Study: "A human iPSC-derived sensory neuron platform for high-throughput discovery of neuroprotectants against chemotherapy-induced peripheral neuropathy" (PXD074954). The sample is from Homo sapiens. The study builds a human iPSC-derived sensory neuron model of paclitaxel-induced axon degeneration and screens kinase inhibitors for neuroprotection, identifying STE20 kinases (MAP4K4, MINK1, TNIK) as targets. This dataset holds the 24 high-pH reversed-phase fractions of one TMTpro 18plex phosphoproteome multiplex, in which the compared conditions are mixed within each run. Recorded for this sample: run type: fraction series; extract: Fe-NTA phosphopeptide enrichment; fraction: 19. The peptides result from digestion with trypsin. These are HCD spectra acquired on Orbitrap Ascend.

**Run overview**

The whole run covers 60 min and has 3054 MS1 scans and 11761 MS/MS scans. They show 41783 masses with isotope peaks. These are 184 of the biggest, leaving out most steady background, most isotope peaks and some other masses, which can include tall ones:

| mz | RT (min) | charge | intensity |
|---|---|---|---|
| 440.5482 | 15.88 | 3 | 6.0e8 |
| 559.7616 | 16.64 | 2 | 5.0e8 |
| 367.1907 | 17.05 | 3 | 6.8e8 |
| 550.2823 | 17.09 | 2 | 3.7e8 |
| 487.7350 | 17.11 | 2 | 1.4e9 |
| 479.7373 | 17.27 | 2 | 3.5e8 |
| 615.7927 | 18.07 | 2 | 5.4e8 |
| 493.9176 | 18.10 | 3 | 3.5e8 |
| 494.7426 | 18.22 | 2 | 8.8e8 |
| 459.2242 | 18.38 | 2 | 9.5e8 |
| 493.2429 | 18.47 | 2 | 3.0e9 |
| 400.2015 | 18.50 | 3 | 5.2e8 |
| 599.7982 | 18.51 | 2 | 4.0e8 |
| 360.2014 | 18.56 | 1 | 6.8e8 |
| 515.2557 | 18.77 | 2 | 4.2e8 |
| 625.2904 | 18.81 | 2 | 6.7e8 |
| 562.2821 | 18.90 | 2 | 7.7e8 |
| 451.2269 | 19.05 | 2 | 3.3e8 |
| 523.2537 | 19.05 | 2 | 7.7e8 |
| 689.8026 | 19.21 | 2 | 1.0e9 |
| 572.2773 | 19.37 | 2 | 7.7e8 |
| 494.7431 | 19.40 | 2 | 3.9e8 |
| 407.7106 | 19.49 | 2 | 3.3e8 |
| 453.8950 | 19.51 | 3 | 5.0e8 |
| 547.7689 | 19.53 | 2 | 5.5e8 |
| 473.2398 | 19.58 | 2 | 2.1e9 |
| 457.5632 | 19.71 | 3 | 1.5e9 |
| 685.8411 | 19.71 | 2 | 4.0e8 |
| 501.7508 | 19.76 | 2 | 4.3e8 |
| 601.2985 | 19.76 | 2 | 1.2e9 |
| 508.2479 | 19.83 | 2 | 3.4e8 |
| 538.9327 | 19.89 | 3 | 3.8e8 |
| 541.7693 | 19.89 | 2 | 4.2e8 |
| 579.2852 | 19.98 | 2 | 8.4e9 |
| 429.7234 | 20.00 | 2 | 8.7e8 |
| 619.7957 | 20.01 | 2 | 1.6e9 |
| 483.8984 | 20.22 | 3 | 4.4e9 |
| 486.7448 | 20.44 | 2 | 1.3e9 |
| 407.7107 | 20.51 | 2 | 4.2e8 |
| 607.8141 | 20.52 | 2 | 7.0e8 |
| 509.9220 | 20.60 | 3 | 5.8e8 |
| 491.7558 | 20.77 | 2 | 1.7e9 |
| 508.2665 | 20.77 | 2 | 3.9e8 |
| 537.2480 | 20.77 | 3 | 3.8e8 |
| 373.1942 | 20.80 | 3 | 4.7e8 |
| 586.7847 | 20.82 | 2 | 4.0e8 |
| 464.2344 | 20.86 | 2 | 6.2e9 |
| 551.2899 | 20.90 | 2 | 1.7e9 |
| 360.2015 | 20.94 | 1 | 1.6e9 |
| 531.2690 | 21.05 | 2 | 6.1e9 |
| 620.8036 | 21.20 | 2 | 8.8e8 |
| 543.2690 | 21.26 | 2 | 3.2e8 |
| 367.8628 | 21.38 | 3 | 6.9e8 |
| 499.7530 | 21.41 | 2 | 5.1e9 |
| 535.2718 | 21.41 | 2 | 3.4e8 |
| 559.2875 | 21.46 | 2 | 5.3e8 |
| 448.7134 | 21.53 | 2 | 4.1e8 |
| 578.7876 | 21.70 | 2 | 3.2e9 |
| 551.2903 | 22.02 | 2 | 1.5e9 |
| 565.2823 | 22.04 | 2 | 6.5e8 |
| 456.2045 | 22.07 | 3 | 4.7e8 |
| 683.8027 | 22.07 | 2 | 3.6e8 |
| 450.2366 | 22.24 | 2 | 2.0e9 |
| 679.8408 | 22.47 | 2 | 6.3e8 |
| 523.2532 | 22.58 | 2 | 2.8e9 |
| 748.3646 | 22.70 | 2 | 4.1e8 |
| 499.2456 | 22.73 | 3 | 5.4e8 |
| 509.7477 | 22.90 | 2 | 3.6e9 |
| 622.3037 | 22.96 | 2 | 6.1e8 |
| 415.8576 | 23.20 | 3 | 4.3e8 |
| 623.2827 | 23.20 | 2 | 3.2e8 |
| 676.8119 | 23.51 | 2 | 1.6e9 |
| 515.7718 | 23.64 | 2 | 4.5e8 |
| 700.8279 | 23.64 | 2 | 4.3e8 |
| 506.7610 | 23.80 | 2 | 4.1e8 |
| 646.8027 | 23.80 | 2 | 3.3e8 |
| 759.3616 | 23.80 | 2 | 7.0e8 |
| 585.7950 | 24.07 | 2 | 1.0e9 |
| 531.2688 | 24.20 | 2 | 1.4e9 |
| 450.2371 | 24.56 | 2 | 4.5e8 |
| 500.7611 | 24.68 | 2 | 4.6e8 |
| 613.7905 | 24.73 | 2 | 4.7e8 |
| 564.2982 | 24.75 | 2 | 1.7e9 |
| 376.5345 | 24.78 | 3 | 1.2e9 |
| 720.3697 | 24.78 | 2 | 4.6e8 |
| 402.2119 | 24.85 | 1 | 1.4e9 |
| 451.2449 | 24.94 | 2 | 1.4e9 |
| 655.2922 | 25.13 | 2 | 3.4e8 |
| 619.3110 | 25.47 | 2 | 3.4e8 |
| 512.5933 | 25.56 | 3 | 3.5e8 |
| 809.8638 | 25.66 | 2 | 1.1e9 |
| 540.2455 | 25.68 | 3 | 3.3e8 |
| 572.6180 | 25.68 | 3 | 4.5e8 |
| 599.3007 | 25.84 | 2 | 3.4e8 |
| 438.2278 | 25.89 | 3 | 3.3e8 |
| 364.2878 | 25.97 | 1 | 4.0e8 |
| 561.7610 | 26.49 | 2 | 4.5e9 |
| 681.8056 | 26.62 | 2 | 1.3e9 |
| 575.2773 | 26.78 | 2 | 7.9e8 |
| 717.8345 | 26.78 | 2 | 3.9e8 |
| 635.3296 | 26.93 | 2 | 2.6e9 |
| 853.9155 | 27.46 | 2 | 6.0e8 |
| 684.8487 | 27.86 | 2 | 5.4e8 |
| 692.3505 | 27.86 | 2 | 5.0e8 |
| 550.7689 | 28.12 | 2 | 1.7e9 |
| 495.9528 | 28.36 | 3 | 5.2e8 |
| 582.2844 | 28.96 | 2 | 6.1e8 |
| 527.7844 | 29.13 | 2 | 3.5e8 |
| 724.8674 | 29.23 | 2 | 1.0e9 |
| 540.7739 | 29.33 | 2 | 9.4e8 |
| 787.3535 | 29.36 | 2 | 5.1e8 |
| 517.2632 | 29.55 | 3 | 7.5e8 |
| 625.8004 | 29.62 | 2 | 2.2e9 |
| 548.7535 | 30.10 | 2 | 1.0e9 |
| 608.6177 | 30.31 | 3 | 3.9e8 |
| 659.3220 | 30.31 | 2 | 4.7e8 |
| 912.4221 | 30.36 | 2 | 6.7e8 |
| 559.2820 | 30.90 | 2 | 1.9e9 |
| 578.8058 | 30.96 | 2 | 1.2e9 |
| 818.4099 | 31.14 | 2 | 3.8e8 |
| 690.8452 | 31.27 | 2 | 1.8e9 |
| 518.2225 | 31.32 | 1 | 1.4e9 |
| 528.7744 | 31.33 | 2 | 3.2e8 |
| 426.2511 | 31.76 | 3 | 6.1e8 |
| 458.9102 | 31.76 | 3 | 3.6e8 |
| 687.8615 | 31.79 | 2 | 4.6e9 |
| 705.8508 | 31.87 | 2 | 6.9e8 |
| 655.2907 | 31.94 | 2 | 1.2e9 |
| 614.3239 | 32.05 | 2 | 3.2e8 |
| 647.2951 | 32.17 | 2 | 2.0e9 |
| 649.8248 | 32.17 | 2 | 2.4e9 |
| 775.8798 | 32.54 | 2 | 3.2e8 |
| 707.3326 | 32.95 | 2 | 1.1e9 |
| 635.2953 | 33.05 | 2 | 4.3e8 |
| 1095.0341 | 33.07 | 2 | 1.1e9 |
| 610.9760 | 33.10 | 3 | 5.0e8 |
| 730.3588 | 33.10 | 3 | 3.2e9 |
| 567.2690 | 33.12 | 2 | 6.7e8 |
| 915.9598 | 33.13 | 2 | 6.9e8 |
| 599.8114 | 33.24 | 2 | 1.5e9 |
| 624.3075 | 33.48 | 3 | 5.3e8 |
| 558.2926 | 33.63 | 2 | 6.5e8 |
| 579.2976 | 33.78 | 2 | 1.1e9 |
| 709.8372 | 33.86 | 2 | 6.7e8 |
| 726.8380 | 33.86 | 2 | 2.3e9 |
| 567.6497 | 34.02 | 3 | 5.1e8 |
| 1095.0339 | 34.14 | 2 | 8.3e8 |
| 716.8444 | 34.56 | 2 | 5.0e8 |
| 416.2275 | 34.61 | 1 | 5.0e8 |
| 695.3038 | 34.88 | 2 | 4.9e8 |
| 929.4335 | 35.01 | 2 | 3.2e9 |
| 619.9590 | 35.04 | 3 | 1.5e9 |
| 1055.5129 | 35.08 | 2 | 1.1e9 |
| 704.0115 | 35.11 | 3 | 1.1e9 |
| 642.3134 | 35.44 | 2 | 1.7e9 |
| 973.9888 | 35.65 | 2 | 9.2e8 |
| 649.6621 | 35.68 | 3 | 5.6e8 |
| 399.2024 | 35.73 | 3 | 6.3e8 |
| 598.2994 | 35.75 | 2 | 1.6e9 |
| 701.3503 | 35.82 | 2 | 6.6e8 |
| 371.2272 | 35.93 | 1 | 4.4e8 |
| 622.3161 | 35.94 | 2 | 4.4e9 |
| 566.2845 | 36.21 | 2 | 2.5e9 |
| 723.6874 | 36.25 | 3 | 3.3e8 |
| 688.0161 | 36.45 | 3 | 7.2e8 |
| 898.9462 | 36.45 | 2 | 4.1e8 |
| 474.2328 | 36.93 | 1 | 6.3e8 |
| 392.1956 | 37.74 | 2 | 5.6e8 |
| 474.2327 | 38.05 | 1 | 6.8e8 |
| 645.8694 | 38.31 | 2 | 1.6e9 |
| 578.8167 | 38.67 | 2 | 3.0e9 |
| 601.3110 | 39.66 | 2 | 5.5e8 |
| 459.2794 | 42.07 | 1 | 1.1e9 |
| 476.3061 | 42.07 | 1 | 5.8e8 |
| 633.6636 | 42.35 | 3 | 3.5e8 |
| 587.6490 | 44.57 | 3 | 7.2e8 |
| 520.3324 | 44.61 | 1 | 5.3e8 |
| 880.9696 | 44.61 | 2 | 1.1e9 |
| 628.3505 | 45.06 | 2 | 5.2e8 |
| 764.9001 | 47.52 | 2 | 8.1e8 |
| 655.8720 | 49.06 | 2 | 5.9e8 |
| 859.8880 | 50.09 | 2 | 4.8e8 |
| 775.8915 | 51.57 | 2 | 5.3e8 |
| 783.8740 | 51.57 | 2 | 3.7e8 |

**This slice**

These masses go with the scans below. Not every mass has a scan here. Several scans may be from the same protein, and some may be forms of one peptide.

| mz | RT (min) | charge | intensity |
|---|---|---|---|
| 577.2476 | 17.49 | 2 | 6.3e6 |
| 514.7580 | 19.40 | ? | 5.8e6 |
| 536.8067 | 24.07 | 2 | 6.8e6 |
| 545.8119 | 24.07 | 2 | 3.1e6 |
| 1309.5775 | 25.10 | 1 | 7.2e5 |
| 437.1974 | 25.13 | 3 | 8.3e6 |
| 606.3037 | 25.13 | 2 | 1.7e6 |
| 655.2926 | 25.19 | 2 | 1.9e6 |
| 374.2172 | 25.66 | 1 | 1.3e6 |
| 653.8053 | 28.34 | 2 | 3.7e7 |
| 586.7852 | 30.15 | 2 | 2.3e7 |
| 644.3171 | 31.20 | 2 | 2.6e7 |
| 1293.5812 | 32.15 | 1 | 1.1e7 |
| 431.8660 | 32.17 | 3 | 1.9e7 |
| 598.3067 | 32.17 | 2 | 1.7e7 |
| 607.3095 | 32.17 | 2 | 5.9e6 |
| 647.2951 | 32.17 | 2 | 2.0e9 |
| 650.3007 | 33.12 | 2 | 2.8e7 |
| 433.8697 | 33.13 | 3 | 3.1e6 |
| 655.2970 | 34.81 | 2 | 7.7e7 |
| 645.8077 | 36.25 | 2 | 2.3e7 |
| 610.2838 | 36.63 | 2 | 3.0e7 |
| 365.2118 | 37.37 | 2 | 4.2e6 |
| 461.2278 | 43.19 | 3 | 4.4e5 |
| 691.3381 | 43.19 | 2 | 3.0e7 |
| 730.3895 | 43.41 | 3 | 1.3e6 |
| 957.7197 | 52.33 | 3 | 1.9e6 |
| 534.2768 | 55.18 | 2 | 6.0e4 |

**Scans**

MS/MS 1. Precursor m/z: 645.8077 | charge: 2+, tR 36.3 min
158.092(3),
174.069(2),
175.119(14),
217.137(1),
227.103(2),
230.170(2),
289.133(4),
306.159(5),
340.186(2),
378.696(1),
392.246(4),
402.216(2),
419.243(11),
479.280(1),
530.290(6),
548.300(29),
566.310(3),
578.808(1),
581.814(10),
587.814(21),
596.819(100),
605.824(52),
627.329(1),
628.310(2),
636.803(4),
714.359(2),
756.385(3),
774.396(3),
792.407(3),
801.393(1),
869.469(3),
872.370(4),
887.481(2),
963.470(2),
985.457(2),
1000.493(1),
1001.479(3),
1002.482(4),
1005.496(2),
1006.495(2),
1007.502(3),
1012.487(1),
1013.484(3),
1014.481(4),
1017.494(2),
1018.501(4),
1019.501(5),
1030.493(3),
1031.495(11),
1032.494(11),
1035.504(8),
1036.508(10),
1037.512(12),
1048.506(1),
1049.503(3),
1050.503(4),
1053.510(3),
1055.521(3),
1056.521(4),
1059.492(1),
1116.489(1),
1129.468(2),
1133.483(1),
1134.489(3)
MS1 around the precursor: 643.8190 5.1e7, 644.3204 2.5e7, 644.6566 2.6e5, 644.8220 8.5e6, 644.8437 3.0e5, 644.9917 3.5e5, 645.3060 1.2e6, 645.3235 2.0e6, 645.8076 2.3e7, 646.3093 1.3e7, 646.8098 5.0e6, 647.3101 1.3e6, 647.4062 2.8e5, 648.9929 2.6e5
Explained peaks: 158.092 -> y1-NH3 | 175.119 -> y1 | 227.103 -> internal-PE | 289.133 -> y2-NH3 | 306.159 -> y2 | 340.186 -> internal-PEL | 392.246 -> b1 | 402.216 -> y3-NH3 | 419.243 -> y3 | 479.280 -> b2 | 548.300 -> b3-H3PO4 | 596.819 -> p-H3PO4++ | 627.329 -> y5-H2O | 628.310 -> y5-NH3 | 636.803 -> p-H2O++ | 714.359 -> y6-H3PO4 | 774.396 -> b5-H3PO4 | 801.393 -> y7-H3PO4 | 872.370 -> b5 | 887.481 -> b6-H3PO4 | 985.457 -> b6 | 1116.489 -> b7
Likeliest peptide: (tmtpro)-SSS(ph)PELMR
Confidence in the match: very strong, 98%

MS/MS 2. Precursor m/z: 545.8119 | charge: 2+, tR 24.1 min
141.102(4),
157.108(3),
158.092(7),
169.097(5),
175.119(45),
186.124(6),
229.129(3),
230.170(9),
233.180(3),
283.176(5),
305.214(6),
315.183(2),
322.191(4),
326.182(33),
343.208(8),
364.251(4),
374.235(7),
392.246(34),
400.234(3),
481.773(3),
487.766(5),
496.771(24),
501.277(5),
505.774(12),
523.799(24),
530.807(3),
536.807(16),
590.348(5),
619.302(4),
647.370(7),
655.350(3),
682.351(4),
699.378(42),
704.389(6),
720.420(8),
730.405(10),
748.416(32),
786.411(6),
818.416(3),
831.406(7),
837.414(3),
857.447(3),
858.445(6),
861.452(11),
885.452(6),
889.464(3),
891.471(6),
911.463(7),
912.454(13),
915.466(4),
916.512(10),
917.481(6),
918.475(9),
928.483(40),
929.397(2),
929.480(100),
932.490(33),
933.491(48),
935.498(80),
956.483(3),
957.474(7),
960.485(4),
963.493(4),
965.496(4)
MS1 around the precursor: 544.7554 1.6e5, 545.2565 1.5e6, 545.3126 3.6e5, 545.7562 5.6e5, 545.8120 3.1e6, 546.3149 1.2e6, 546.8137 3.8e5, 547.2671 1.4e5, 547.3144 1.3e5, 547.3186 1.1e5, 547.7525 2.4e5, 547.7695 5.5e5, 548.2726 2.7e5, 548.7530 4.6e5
Explained peaks: 157.108 -> y1-H2O | 158.092 -> y1-NH3 | 175.119 -> y1 | 229.129 -> y2-NH3 | 305.214 -> cleaved tag | 326.182 -> y3-NH3 | 343.208 -> y3 | 364.251 -> a1 | 392.246 -> b1 | 501.277 -> y5 | 536.807 -> p-H2O++ | 590.348 -> b3 | 647.370 -> b4 | 682.351 -> y7-NH3 | 699.378 -> y7 | 720.420 -> a5 | 730.405 -> b5-H2O | 748.416 -> b5 | 916.512 -> b7
Likeliest peptide: (tmtpro)-SPTGTPAR
Confidence in the match: very strong, 98%

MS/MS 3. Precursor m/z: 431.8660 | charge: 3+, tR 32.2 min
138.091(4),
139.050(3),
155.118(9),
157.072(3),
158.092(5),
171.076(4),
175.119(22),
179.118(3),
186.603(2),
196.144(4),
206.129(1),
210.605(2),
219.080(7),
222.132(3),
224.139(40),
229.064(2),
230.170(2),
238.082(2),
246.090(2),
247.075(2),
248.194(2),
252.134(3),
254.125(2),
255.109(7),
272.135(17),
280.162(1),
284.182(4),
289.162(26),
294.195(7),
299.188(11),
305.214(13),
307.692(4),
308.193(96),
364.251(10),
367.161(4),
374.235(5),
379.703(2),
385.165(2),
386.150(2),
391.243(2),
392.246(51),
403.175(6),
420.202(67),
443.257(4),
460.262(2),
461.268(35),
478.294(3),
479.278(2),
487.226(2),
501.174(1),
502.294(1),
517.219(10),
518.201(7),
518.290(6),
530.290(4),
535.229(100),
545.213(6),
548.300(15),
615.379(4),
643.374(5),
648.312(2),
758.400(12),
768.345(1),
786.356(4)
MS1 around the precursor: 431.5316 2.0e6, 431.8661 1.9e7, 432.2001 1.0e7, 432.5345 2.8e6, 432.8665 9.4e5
Explained peaks: 158.092 -> y1-NH3 | 175.119 -> y1 | 210.605 -> y3++ | 219.080 -> internal-DM-CO | 246.090 -> internal-MN | 247.075 -> internal-DM | 272.135 -> y2-NH3 | 289.162 -> y2 | 305.214 -> cleaved tag | 364.251 -> a1 | 392.246 -> b1 | 403.175 -> y3-NH3 | 420.202 -> y3 | 461.268 -> b2-H2O | 479.278 -> b2 | 517.219 -> y4-H2O | 518.201 -> y4-NH3 | 535.229 -> y4 | 548.300 -> b3-H3PO4 | 648.312 -> y5
Likeliest peptide: (tmtpro)-SSS(ph)LDMNR
Confidence in the match: strong, 95%

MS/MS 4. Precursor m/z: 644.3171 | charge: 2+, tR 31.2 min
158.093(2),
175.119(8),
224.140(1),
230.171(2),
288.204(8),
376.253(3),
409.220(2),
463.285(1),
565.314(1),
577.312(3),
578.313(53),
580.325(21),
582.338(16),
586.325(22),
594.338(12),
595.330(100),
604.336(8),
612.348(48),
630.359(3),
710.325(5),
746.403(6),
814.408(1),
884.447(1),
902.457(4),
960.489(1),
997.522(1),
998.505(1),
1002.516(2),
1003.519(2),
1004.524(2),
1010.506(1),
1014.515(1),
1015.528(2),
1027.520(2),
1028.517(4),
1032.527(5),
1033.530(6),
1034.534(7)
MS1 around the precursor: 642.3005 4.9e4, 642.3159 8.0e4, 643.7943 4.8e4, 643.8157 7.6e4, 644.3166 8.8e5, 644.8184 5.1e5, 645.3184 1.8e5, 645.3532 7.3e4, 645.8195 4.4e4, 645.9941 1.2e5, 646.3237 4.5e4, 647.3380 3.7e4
Explained peaks: 158.093 -> y1-NH3 | 175.119 -> y1 | 288.204 -> y2 | 376.253 -> b1 | 463.285 -> b2 | 578.313 -> b3 | 595.330 -> p-H3PO4++ | 612.348 -> y6-H3PO4 | 710.325 -> y6 | 746.403 -> b5 | 814.408 -> y8-H3PO4 | 902.457 -> b7-H3PO4
Likeliest peptide: (tmtpro)-ASDPASS(ph)LR
Confidence in the match: moderate, 80%
Alternatives: (tmtpro)-ASDPAS(ph)SLR (very weak, 20%)
The fragments leave the site open.

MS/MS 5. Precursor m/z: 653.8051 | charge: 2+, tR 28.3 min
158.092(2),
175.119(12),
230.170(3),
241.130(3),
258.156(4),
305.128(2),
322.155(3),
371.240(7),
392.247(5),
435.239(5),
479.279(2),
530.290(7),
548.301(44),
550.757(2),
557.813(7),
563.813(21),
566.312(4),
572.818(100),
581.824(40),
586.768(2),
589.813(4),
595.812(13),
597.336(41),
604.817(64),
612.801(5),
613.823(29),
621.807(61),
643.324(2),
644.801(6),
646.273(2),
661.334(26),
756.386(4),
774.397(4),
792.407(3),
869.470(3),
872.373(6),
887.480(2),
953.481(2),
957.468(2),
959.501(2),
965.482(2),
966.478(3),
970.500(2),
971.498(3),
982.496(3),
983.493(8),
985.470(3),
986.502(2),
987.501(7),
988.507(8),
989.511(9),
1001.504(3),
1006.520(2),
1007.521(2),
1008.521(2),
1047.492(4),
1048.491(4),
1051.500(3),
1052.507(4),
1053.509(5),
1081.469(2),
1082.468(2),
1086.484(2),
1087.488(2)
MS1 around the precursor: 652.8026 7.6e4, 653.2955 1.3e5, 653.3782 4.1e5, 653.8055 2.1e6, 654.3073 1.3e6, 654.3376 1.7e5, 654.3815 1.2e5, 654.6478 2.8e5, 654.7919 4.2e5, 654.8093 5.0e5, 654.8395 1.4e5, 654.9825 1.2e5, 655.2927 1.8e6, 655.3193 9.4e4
Against scan 1, the neutral mass is about 15.99 Da heavier. The peaks in common include scan 1's b1, b2, b5 and y1. Shifted by that mass: scan 1's y2 to 322.155, y3 to 435.239.
Explained peaks: 158.092 -> y1-NH3 | 175.119 -> y1 | 258.156 -> y2-CH4SO | 305.128 -> y2-NH3 | 322.155 -> y2 | 371.240 -> y3-CH4SO | 392.247 -> b1 | 435.239 -> y3 | 479.279 -> b2 | 548.301 -> b3-H3PO4 | 597.336 -> y5-CH4SO | 604.817 -> p-H3PO4++ | 621.807 -> p-CH4SO++ | 643.324 -> y5-H2O | 644.801 -> p-H2O++ | 646.273 -> b3 | 661.334 -> y5 | 774.397 -> b5-H3PO4 | 872.373 -> b5 | 887.480 -> b6-H3PO4
Likeliest peptide: (tmtpro)-SSS(ph)PELM(ox)R
Confidence in the match: very strong, 99%

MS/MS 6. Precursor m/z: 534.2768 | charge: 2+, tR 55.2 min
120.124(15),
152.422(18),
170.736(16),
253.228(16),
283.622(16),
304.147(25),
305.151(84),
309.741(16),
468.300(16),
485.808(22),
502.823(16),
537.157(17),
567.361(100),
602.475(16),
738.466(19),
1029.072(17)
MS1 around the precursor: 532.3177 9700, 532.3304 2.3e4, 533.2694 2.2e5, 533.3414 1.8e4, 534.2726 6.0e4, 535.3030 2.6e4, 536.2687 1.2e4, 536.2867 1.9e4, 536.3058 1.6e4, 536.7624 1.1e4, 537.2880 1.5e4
Explained peaks: no assignments
Likeliest peptide: unidentified

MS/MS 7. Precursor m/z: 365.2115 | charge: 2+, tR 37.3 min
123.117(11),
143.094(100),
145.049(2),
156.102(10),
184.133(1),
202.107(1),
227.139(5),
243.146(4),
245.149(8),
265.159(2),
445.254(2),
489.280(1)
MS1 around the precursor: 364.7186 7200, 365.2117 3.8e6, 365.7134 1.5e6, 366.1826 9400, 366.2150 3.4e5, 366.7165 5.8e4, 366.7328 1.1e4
Explained peaks: no assignments
Likeliest peptide: not identified

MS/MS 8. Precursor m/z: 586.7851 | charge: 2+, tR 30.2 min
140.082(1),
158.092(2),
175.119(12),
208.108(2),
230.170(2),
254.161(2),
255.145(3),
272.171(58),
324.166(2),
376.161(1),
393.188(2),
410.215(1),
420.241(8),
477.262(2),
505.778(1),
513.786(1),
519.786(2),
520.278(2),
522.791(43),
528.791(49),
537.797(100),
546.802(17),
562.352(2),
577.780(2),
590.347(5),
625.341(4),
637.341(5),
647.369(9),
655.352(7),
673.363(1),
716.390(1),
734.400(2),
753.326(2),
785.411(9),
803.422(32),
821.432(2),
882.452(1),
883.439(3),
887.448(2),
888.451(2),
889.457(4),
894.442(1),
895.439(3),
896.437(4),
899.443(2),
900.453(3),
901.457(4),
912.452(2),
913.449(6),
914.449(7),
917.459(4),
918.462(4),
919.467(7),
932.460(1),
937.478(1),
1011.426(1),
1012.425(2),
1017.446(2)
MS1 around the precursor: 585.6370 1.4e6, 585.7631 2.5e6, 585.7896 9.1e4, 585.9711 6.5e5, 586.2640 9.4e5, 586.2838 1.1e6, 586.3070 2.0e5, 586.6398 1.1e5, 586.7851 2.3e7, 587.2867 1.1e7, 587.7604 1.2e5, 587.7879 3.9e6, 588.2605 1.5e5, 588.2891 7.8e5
Explained peaks: 158.092 -> y1-NH3 | 175.119 -> y1 | 254.161 -> y2-H2O | 255.145 -> y2-NH3 | 272.171 -> y2 | 420.241 -> b1 | 477.262 -> b2 | 537.797 -> p-H3PO4++ | 562.352 -> a3 | 577.780 -> p-H2O++ | 590.347 -> b3 | 647.369 -> b4 | 655.352 -> y7-H3PO4 | 716.390 -> b5-H2O | 734.400 -> b5 | 753.326 -> y7 | 803.422 -> b6-H3PO4
Likeliest peptide: (tmtpro)-DGLGSS(ph)PR
Confidence in the match: very strong, 99%

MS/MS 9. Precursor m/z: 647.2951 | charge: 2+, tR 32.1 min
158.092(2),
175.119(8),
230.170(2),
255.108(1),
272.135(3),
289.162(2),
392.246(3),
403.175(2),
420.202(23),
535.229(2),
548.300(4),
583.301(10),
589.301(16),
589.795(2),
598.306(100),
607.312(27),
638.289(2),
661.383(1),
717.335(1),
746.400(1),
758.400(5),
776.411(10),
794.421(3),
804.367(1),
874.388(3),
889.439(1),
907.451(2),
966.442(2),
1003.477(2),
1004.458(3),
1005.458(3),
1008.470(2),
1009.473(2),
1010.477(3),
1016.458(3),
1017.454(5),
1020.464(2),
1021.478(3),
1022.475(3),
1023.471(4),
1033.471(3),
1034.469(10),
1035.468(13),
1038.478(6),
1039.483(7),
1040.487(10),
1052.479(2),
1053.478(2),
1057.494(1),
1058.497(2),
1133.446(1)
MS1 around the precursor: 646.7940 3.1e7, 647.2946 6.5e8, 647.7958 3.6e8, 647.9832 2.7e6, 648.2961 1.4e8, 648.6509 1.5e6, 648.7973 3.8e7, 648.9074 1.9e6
Same neutral mass as scan 3, in a different charge state and at about the same time. The peaks in common include that scan's b1, y1, y2, y3 and y4.
Explained peaks: 158.092 -> y1-NH3 | 175.119 -> y1 | 272.135 -> y2-NH3 | 289.162 -> y2 | 392.246 -> b1 | 403.175 -> y3-NH3 | 420.202 -> y3 | 535.229 -> y4 | 548.300 -> b3-H3PO4 | 598.306 -> p-H3PO4++ | 638.289 -> p-H2O++ | 661.383 -> b4-H3PO4 | 717.335 -> y6-H3PO4 | 776.411 -> b5-H3PO4 | 804.367 -> y7-H3PO4 | 874.388 -> b5 | 907.451 -> b6-H3PO4
Likeliest peptide: (tmtpro)-SSS(ph)LDMNR
Confidence in the match: moderate, 75%
Alternatives: (tmtpro)-SS(ph)SLDMNR (very weak, 25%)
The fragments leave the site open.

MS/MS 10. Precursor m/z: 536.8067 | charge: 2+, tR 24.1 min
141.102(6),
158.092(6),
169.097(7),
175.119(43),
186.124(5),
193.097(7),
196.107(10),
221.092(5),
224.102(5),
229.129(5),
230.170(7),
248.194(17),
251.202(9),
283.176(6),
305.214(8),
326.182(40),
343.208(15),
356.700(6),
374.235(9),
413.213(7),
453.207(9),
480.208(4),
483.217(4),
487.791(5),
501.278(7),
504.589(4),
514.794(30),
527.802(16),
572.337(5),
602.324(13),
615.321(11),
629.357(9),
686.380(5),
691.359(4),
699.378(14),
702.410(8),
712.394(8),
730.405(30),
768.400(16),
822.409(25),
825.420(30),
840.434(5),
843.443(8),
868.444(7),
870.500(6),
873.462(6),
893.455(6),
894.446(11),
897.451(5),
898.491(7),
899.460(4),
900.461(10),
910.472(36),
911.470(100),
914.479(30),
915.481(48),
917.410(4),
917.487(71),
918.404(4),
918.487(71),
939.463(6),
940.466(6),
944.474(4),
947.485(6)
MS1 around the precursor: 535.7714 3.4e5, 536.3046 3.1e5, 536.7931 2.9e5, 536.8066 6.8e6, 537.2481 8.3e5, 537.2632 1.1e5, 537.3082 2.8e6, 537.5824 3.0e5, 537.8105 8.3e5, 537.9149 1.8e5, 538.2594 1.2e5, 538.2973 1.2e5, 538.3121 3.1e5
Compared with scan 2, this peptide measures about 18.01 Da lighter. The peaks in common include scan 2's y1, y3, y5 and y7. Shifted by that mass: that scan's b1 to 374.235, b3 to 572.337, b4 to 629.357, b5 to 730.405, b7 to 898.491.
Explained peaks: 158.092 -> y1-NH3 | 175.119 -> y1 | 229.129 -> y2-NH3 | 305.214 -> cleaved tag | 326.182 -> y3-NH3 | 343.208 -> y3 | 374.235 -> b1 | 501.278 -> y5 | 527.802 -> p-H2O++ | 572.337 -> b3 | 602.324 -> y6 | 629.357 -> b4 | 699.378 -> y7 | 702.410 -> a5 | 712.394 -> b5-H2O | 730.405 -> b5 | 870.500 -> a7 | 898.491 -> b7
Likeliest peptide: (tmtpro)-S(-h2o)PTGTPAR
Confidence in the match: strong, 90%

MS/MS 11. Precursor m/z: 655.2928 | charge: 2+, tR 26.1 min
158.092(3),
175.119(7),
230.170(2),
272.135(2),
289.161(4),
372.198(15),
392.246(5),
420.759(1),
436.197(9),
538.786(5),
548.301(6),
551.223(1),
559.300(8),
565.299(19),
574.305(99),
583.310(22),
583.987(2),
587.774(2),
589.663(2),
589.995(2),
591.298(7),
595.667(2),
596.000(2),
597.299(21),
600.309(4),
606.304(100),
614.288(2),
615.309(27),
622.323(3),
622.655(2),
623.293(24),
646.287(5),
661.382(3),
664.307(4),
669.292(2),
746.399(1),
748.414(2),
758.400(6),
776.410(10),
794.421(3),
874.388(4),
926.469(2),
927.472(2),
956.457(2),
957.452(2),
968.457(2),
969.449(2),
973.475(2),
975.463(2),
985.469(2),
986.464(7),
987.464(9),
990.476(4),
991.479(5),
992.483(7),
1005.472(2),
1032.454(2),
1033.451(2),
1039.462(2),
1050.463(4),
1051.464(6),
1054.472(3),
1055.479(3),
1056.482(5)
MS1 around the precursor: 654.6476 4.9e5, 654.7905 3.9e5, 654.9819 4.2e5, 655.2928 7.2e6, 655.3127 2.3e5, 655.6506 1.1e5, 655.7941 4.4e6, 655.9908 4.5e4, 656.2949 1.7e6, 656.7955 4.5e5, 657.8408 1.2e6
Relative to scan 3, this peptide measures about 15.99 Da heavier. The peaks in common include that scan's b1, y1 and y2. Moved by the same mass: that scan's y3 to 436.197, y4 to 551.223, y5 to 664.307.
Explained peaks: 158.092 -> y1-NH3 | 175.119 -> y1 | 272.135 -> y2-NH3 | 289.161 -> y2 | 372.198 -> y3-CH4SO | 392.246 -> b1 | 436.197 -> y3 | 548.301 -> b3-H3PO4 | 551.223 -> y4 | 600.309 -> y5-CH4SO | 606.304 -> p-H3PO4++ | 623.293 -> p-CH4SO++ | 661.382 -> b4-H3PO4 | 664.307 -> y5 | 776.410 -> b5-H3PO4 | 874.388 -> b5
Likeliest peptide: (tmtpro)-SSS(ph)LDM(ox)NR
Confidence in the match: weak, 55%
Alternatives: (tmtpro)-SS(ph)SLDM(ox)NR (weak, 40%)
The fragments leave the site open.

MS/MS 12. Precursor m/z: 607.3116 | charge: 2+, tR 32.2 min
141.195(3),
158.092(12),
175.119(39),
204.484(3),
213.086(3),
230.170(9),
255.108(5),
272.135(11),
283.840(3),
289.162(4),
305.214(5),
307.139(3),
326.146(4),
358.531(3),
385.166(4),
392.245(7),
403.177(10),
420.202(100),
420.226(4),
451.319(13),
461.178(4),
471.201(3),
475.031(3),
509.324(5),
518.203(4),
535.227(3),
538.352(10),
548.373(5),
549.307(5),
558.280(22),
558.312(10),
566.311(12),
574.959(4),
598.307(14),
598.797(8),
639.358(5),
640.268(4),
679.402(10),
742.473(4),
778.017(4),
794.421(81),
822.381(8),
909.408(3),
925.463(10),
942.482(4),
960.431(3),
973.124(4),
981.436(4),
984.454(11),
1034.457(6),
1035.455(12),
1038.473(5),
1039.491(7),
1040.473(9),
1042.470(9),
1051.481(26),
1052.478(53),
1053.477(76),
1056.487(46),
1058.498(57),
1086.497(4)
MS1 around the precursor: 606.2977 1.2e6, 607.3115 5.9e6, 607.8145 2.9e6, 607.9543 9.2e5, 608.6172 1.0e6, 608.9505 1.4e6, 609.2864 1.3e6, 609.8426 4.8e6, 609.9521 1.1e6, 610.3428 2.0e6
Compared with scan 3, the neutral mass is about 79.97 Da lighter. Recurring here: that scan's b1, y1, y2, y3 and y4.
Explained peaks: 158.092 -> y1-NH3 | 175.119 -> y1 | 272.135 -> y2-NH3 | 289.162 -> y2 | 305.214 -> cleaved tag | 392.245 -> b1 | 403.177 -> y3-NH3 | 420.202 -> y3 | 518.203 -> y4-NH3 | 535.227 -> y4 | 566.311 -> b3 | 598.307 -> p-H2O++ | 598.797 -> p-NH3++ | 679.402 -> b4 | 794.421 -> b5 | 822.381 -> y7 | 925.463 -> b6 | 1039.491 -> b7
Likeliest peptide: (tmtpro)-SSSLDMNR
Confidence in the match: very strong, 99%

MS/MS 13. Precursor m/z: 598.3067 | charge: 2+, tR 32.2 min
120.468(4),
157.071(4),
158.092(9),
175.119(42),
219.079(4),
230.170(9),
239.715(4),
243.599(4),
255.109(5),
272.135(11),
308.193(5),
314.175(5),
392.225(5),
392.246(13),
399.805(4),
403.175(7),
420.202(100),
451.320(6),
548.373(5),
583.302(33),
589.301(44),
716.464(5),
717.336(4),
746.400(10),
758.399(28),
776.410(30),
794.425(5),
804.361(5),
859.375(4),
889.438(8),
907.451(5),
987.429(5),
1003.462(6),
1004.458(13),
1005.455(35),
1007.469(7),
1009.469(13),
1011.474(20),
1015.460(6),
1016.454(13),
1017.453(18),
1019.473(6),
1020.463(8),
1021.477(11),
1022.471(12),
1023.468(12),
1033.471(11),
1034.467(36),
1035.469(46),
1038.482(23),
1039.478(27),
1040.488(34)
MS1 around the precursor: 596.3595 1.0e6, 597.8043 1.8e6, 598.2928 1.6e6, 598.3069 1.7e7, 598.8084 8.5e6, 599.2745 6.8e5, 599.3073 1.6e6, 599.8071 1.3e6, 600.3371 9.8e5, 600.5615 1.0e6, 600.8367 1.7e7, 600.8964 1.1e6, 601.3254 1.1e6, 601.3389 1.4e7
Relative to scan 12, this peptide measures about 18.01 Da lighter. The peaks in common include scan 12's b1, y1 and y3. Shifted by that mass: scan 12's b5 to 776.410, b6 to 907.451, y7 to 804.361.
Explained peaks: 158.092 -> y1-NH3 | 175.119 -> y1 | 272.135 -> y2-NH3 | 392.246 -> b1 | 403.175 -> y3-NH3 | 420.202 -> y3 | 589.301 -> p-H2O++ | 717.336 -> y6 | 758.399 -> b5-H2O | 776.410 -> b5 | 804.361 -> y7 | 889.438 -> b6-H2O | 907.451 -> b6 | 1004.458 -> b7-NH3
Likeliest peptide: (tmtpro)-SSS(-h2o)LDMNR
Confidence in the match: moderate, 70%
Alternatives: (tmtpro)-SS(-h2o)SLDMNR (very weak, 10%); (tmtpro)-SSSLD(-h2o)MNR (very weak, 5%)
The fragments leave the site open.

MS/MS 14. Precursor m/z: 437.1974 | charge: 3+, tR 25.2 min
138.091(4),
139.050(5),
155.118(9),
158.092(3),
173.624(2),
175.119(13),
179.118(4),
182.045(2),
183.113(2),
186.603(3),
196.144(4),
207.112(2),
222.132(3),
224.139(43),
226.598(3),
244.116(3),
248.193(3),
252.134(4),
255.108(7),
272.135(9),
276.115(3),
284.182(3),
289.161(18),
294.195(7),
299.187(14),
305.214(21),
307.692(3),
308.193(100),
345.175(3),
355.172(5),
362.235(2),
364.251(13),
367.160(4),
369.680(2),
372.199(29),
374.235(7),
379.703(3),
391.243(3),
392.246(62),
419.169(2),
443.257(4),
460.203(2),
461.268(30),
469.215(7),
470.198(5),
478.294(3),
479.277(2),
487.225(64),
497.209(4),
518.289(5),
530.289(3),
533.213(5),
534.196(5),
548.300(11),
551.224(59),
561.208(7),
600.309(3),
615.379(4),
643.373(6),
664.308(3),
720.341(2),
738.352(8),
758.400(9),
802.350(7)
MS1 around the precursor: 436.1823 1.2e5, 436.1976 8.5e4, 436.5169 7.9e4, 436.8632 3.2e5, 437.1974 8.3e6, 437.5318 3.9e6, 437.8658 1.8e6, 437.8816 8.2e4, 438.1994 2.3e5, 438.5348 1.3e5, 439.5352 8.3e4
Relative to scan 3, this peptide measures about 15.99 Da heavier. The peaks in common include scan 3's b1, b2, y1 and y2. Moved by the same mass: scan 3's y4 to 551.224, y5 to 664.308.
Explained peaks: 158.092 -> y1-NH3 | 175.119 -> y1 | 244.116 -> y4-CH4SO++ | 272.135 -> y2-NH3 | 276.115 -> y4++ | 289.161 -> y2 | 305.214 -> cleaved tag | 364.251 -> a1 | 372.199 -> y3-CH4SO | 392.246 -> b1 | 419.169 -> y3-NH3 | 461.268 -> b2-H2O | 479.277 -> b2 | 487.225 -> y4-CH4SO | 533.213 -> y4-H2O | 534.196 -> y4-NH3 | 548.300 -> b3-H3PO4 | 551.224 -> y4 | 600.309 -> y5-CH4SO | 664.308 -> y5
Likeliest peptide: (tmtpro)-SSS(ph)LDM(ox)NR
Confidence in the match: strong, 90%
Alternatives: (tmtpro)-SS(ph)SLDM(ox)NR (very weak, 5%)
The fragments leave the site open.

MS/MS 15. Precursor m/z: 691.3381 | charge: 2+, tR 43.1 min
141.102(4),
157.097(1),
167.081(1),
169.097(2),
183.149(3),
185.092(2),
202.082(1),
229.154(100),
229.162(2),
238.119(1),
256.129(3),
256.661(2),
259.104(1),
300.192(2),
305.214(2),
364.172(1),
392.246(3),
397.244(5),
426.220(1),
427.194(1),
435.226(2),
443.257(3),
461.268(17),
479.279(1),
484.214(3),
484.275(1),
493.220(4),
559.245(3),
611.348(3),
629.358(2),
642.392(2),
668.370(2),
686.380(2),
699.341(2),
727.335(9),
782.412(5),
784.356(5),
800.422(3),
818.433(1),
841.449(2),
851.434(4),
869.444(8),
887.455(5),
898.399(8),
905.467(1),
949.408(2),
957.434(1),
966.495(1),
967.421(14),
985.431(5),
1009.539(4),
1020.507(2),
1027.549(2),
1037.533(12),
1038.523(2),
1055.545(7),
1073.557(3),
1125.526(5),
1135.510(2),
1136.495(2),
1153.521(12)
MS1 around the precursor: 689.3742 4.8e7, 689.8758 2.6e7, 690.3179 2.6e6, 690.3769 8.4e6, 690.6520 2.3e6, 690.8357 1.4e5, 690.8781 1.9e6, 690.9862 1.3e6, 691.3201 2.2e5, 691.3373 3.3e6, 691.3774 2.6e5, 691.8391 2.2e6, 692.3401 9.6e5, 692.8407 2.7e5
Explained peaks: 141.102 -> internal-PA-CO | 157.097 -> internal-SP-CO | 167.081 -> internal-SP-H2O | 169.097 -> internal-PA | 185.092 -> internal-SP | 202.082 -> internal-NS | 229.154 -> y2 | 238.119 -> internal-SPA-H2O | 256.129 -> internal-SPA | 259.104 -> internal-GNS | 300.192 -> y3 | 305.214 -> cleaved tag | 392.246 -> b1 | 397.244 -> y4 | 427.194 -> internal-PAGNS | 461.268 -> b2-H3PO4 | 484.275 -> y5 | 559.245 -> b2 | 629.358 -> b4-H3PO4 | 686.380 -> b5-H3PO4 | 699.341 -> a4 | 727.335 -> b4 | 784.356 -> b5 | 800.422 -> b6-H3PO4 | 887.455 -> b7-H3PO4 | 898.399 -> b6 | 957.434 -> a7 | 967.421 -> b7-H2O | 985.431 -> b7 | 1055.545 -> b9-H3PO4 | 1125.526 -> a9 | 1135.510 -> b9-H2O | 1136.495 -> b9-NH3 | 1153.521 -> b9
Likeliest peptide: (tmtpro)-SS(ph)PAGNSPAPL
Confidence in the match: very strong, 99%

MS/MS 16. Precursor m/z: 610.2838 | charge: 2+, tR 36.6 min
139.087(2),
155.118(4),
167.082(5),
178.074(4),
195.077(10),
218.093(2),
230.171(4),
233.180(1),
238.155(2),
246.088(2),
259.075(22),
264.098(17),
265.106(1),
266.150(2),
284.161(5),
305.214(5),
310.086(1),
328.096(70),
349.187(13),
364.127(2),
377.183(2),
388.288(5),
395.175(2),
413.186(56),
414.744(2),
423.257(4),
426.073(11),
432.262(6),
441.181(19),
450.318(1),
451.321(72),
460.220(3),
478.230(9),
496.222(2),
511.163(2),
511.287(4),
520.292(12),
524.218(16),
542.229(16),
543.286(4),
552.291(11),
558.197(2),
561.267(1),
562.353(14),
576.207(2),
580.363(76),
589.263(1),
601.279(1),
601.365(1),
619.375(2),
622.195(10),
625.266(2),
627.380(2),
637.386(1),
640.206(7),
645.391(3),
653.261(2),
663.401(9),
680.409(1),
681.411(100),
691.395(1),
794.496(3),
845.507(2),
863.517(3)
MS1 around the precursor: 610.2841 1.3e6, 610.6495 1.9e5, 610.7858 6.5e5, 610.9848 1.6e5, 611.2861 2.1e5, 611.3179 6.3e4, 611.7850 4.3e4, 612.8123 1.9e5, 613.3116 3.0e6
Explained peaks: no assignments
Likeliest peptide: unknown

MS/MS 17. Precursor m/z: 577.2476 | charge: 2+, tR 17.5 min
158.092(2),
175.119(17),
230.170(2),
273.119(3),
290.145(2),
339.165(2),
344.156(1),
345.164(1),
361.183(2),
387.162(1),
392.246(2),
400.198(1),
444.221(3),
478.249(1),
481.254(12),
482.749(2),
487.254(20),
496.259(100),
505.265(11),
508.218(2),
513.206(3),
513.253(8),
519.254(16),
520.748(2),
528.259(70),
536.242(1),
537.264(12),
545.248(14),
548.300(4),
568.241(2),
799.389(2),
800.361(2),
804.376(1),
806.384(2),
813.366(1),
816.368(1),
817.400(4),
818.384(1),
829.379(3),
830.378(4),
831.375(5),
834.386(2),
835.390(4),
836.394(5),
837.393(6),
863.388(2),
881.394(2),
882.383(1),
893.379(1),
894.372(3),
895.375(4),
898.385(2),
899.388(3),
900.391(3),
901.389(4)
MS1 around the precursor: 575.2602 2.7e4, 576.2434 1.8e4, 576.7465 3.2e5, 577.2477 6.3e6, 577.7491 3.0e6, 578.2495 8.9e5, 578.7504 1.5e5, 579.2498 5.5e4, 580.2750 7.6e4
Explained peaks: 158.092 -> y1-NH3 | 175.119 -> y1 | 273.119 -> y2-NH3 | 290.145 -> y2 | 344.156 -> y3-NH3 | 361.183 -> y3 | 392.246 -> b1 | 444.221 -> y4-CH4SO | 508.218 -> y4 | 528.259 -> p-H3PO4++ | 545.248 -> p-CH4SO++ | 548.300 -> b3-H3PO4 | 568.241 -> p-H2O++ | 881.394 -> b6-H3PO4
Likeliest peptide: (tmtpro)-SSS(ph)M(ox)ADR
Confidence in the match: weak, 50%
Alternatives: (tmtpro)-SS(ph)SM(ox)ADR (weak, 45%)
The fragments leave the site open.

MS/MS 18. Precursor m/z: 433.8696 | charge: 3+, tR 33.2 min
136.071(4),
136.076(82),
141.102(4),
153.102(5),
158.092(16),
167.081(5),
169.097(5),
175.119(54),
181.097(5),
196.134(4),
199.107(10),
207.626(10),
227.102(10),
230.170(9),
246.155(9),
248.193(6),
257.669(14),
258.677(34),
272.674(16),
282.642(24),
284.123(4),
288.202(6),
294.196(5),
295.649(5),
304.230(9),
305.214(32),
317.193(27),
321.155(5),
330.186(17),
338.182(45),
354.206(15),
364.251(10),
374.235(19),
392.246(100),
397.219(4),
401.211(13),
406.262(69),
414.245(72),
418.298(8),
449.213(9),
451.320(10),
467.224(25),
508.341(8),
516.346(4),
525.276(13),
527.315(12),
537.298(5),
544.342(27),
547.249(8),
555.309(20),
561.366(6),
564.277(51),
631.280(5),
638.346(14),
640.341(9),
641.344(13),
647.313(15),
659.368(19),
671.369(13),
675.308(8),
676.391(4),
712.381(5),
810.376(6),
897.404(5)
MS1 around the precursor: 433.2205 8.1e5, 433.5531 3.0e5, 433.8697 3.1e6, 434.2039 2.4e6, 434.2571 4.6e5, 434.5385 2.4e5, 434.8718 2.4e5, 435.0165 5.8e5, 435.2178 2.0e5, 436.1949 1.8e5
Explained peaks: 136.076 -> imm(Y) | 158.092 -> y1-NH3 | 175.119 -> y1 | 199.107 -> internal-PE-CO | 227.102 -> internal-PE | 282.642 -> y4++ | 305.214 -> cleaved tag | 321.155 -> y2-NH3 | 338.182 -> y2 | 364.251 -> a1 | 392.246 -> b1 | 401.211 -> p-H3PO4+++ | 449.213 -> y3-H2O | 467.224 -> y3 | 527.315 -> a2 | 537.298 -> b2-H2O | 547.249 -> y4-NH3 | 555.309 -> b2 | 564.277 -> y4 | 638.346 -> b3-H3PO4 | 647.313 -> y5-H3PO4 | 810.376 -> y6-H3PO4
Likeliest peptide: (tmtpro)-SYT(ph)PEYR
Confidence in the match: very strong, 99%

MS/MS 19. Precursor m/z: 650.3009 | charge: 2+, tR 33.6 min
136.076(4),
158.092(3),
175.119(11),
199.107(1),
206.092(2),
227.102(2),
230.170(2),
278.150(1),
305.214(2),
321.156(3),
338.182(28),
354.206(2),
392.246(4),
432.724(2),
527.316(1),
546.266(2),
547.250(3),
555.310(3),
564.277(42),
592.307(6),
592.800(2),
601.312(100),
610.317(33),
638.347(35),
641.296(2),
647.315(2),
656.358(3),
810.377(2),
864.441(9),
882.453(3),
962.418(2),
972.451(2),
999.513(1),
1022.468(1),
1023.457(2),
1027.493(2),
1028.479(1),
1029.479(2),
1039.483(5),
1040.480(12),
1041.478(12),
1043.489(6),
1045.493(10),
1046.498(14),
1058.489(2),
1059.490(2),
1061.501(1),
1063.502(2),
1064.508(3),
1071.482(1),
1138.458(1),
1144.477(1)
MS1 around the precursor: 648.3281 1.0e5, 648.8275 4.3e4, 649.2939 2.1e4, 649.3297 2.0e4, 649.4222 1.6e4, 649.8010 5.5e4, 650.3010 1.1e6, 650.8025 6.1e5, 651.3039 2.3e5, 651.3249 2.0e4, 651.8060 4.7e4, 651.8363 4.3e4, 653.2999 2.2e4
Same neutral mass as scan 18, at another charge and at about the same time. Shared peaks include scan 18's b1, b2, y1, y2 and y4.
Explained peaks: 136.076 -> imm(Y) | 158.092 -> y1-NH3 | 175.119 -> y1 | 199.107 -> internal-PE-CO | 227.102 -> internal-PE | 305.214 -> cleaved tag | 321.156 -> y2-NH3 | 338.182 -> y2 | 392.246 -> b1 | 527.316 -> a2 | 546.266 -> y4-H2O | 547.250 -> y4-NH3 | 555.310 -> b2 | 564.277 -> y4 | 601.312 -> p-H3PO4++ | 638.347 -> b3-H3PO4 | 641.296 -> p-H2O++ | 647.315 -> y5-H3PO4 | 810.377 -> y6-H3PO4 | 864.441 -> b5-H3PO4 | 962.418 -> b5
Likeliest peptide: (tmtpro)-SYT(ph)PEYR
Confidence in the match: very strong, 99%

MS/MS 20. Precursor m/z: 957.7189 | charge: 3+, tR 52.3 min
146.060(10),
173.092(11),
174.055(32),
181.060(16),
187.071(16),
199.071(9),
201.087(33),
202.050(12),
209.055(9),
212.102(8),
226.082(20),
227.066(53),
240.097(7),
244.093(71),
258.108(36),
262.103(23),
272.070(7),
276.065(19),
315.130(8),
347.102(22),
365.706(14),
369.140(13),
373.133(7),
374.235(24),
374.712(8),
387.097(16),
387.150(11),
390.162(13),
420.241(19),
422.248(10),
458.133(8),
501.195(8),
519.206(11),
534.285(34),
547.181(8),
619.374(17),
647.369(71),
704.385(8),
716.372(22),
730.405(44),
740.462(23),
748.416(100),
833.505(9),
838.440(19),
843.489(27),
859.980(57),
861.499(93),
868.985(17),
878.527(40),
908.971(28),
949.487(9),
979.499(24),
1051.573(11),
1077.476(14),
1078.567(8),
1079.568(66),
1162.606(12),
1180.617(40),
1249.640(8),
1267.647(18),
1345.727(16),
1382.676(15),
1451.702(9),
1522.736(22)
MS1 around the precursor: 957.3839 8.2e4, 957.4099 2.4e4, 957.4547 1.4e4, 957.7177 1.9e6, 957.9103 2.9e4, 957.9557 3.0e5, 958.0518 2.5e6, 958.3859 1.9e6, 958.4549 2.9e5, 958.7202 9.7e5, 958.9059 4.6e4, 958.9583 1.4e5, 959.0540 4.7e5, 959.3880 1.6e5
Explained peaks: no assignments
Likeliest peptide: not identified

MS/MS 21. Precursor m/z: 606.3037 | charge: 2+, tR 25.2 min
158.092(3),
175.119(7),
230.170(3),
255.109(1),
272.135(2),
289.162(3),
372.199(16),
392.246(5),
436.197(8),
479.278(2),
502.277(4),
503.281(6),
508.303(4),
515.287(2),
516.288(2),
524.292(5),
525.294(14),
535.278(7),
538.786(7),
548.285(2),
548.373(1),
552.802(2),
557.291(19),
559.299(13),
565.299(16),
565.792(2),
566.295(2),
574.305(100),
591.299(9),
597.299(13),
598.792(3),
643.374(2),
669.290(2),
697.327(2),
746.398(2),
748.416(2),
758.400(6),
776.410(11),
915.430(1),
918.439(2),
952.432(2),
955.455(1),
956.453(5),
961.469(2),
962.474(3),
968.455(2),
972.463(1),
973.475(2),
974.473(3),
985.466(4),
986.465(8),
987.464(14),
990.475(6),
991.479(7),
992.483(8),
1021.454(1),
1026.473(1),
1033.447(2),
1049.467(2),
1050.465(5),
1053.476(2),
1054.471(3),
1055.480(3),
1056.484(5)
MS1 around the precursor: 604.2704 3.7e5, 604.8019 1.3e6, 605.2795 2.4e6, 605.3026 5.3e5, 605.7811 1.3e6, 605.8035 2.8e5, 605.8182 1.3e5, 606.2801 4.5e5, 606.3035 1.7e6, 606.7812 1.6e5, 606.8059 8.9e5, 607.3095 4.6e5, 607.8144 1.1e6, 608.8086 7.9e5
Explained peaks: 158.092 -> y1-NH3 | 175.119 -> y1 | 272.135 -> y2-NH3 | 289.162 -> y2 | 372.199 -> y3-CH4SO | 392.246 -> b1 | 436.197 -> y3 | 479.278 -> b2 | 574.305 -> p-CH4SO++ | 597.299 -> p-H2O++ | 643.374 -> b4-H2O | 748.416 -> a5 | 758.400 -> b5-H2O | 776.410 -> b5
Likeliest peptide: (tmtpro)-SSS(-h2o)LDM(ox)NR
Confidence in the match: very weak, 35%
Alternatives: something unlisted (moderate, 65%)

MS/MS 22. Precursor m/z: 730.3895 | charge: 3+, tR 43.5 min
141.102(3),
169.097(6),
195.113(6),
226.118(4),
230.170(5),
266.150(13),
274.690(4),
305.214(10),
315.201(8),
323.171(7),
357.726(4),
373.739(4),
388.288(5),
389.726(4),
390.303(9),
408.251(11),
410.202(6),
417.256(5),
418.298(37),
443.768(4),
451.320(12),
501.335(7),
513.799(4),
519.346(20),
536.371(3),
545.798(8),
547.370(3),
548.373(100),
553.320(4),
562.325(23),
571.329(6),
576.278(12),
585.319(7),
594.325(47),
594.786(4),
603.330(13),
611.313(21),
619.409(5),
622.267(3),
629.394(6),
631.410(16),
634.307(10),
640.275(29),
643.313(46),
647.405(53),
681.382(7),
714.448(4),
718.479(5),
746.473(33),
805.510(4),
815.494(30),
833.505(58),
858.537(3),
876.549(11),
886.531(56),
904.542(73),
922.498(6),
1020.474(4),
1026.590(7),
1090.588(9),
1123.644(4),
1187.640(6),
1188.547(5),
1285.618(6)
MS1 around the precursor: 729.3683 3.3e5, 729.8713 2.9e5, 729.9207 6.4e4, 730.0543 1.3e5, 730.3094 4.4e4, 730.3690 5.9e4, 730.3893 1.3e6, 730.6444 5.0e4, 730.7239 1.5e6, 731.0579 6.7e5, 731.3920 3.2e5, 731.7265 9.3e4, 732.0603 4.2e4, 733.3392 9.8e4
Explained peaks: 141.102 -> internal-AP-CO | 169.097 -> internal-AP | 195.113 -> internal-PP | 226.118 -> internal-PAG | 266.150 -> internal-APP | 274.690 -> y2++ | 305.214 -> cleaved tag | 323.171 -> internal-PPAG | 389.726 -> y4-H3PO4++ | 390.303 -> a1 | 410.202 -> internal-PPAGS | 418.298 -> b1 | 451.320 -> y1 | 501.335 -> b2-H2O | 519.346 -> b2 | 545.798 -> y8-H3PO4++ | 548.373 -> y2 | 594.325 -> y9-H3PO4++ | 594.786 -> y8++ | 611.313 -> y9-CH4SO++ | 619.409 -> a3 | 629.394 -> b3-H2O | 631.410 -> y3-H3PO4 | 634.307 -> y9-H2O++ | 643.313 -> y9++ | 647.405 -> b3 | 718.479 -> a4 | 746.473 -> b4 | 805.510 -> a5 | 815.494 -> b5-H2O | 833.505 -> b5 | 876.549 -> a6 | 886.531 -> b6-H2O | 904.542 -> b6 | 922.498 -> y6-H3PO4 | 1020.474 -> y6 | 1090.588 -> y8-H3PO4 | 1187.640 -> y9-H3PO4 | 1285.618 -> y9
Likeliest peptide: (tmtpro)-ITQVSAPPAGSM(ox)T(ph)PK(tmtpro)
Confidence in the match: very strong, 98%

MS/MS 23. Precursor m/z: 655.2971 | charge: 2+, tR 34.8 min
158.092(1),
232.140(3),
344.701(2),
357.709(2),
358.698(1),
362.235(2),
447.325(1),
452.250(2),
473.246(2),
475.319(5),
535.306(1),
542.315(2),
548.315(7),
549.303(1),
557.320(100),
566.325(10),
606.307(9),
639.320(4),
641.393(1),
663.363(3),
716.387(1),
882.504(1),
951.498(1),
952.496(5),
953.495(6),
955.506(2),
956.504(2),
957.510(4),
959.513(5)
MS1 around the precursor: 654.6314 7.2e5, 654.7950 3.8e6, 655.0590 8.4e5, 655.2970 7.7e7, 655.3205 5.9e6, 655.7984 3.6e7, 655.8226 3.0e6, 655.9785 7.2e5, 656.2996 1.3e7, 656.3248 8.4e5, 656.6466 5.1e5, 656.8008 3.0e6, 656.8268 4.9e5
Explained peaks: 158.092 -> y1-NH3 | 232.140 -> y2 | 362.235 -> b1 | 447.325 -> a2 | 473.246 -> y5-H3PO4 | 475.319 -> b2 | 606.307 -> p-H3PO4++ | 641.393 -> b4-H3PO4
Likeliest peptide: (tmtpro)-GLPS(ph)TAS(ph)GR
Confidence in the match: weak, 60%
Alternatives: (tmtpro)-GLPS(ph)T(ph)ASGR (very weak, 25%)
The fragments leave the site open.

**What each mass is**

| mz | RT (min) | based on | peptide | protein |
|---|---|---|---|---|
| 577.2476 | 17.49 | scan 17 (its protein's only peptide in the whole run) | (tmtpro)-SSS(ph)M(ox)ADR (site uncertain) | BAG2 (rests on one peptide) |
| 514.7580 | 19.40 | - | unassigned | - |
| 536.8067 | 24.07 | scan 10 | (tmtpro)-S(-h2o)PTGTPAR | TRA2A |
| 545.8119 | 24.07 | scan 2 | (tmtpro)-SPTGTPAR | TRA2A |
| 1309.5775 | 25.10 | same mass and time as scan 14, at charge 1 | (tmtpro)-SSS(ph)LDM(ox)NR (site uncertain) | REPS1 |
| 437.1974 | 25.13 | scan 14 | (tmtpro)-SSS(ph)LDM(ox)NR (site uncertain) | REPS1 |
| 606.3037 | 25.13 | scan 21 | (tmtpro)-SSS(-h2o)LDM(ox)NR (only a guess) | REPS1, if the peptide is right |
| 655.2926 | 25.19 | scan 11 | (tmtpro)-SSS(ph)LDM(ox)NR (site uncertain) | REPS1 |
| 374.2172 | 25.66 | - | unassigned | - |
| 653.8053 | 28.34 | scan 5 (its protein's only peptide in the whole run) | (tmtpro)-SSS(ph)PELM(ox)R | ASCL1 (rests on one peptide) |
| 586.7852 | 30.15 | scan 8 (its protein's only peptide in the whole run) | (tmtpro)-DGLGSS(ph)PR | SLC7A2 (rests on one peptide) |
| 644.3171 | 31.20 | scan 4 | (tmtpro)-ASDPASS(ph)LR (site uncertain) | REPS1 |
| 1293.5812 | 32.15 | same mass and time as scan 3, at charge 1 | (tmtpro)-SSS(ph)LDMNR | REPS1 |
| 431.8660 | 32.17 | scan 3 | (tmtpro)-SSS(ph)LDMNR | REPS1 |
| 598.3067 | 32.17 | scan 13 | (tmtpro)-SSS(-h2o)LDMNR (site uncertain) | REPS1 |
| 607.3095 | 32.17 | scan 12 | (tmtpro)-SSSLDMNR | REPS1 |
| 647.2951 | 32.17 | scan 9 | (tmtpro)-SSS(ph)LDMNR (site uncertain) | REPS1 |
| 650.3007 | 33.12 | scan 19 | (tmtpro)-SYT(ph)PEYR | TRA2A |
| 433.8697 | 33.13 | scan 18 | (tmtpro)-SYT(ph)PEYR | TRA2A |
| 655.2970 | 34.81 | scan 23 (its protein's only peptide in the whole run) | (tmtpro)-GLPS(ph)TAS(ph)GR (site uncertain) | CSNK1D (rests on one peptide) |
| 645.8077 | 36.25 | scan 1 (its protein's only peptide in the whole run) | (tmtpro)-SSS(ph)PELMR | ASCL1 (rests on one peptide) |
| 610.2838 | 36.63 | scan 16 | unassigned | - |
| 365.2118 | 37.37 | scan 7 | unassigned | - |
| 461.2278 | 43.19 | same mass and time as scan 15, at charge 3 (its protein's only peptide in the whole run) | (tmtpro)-SS(ph)PAGNSPAPL | PEG10 (or a close relative) (rests on one peptide) |
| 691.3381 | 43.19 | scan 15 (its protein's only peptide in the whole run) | (tmtpro)-SS(ph)PAGNSPAPL | PEG10 (or a close relative) (rests on one peptide) |
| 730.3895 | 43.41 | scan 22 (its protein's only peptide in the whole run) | (tmtpro)-ITQVSAPPAGSM(ox)T(ph)PK(tmtpro) | GULP1 (rests on one peptide) |
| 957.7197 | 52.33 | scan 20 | unassigned | - |
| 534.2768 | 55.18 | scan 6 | unassigned | - |

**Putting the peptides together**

- Scans 2, 10, 18 and 19: 2 peptides of Transformer-2 protein homolog alpha (TRA2A, Q13595). These scans cover residues 20-27 and 86-92 of its 282 residues.
- Scans 3, 4, 9, 11, 12, 13 and 14: 2 peptides of RalBP1-associated Eps domain-containing protein 1 (REPS1, Q96D71). These scans cover residues 560-567 and 661-669 of its 796 residues. Scan 21 may belong here too.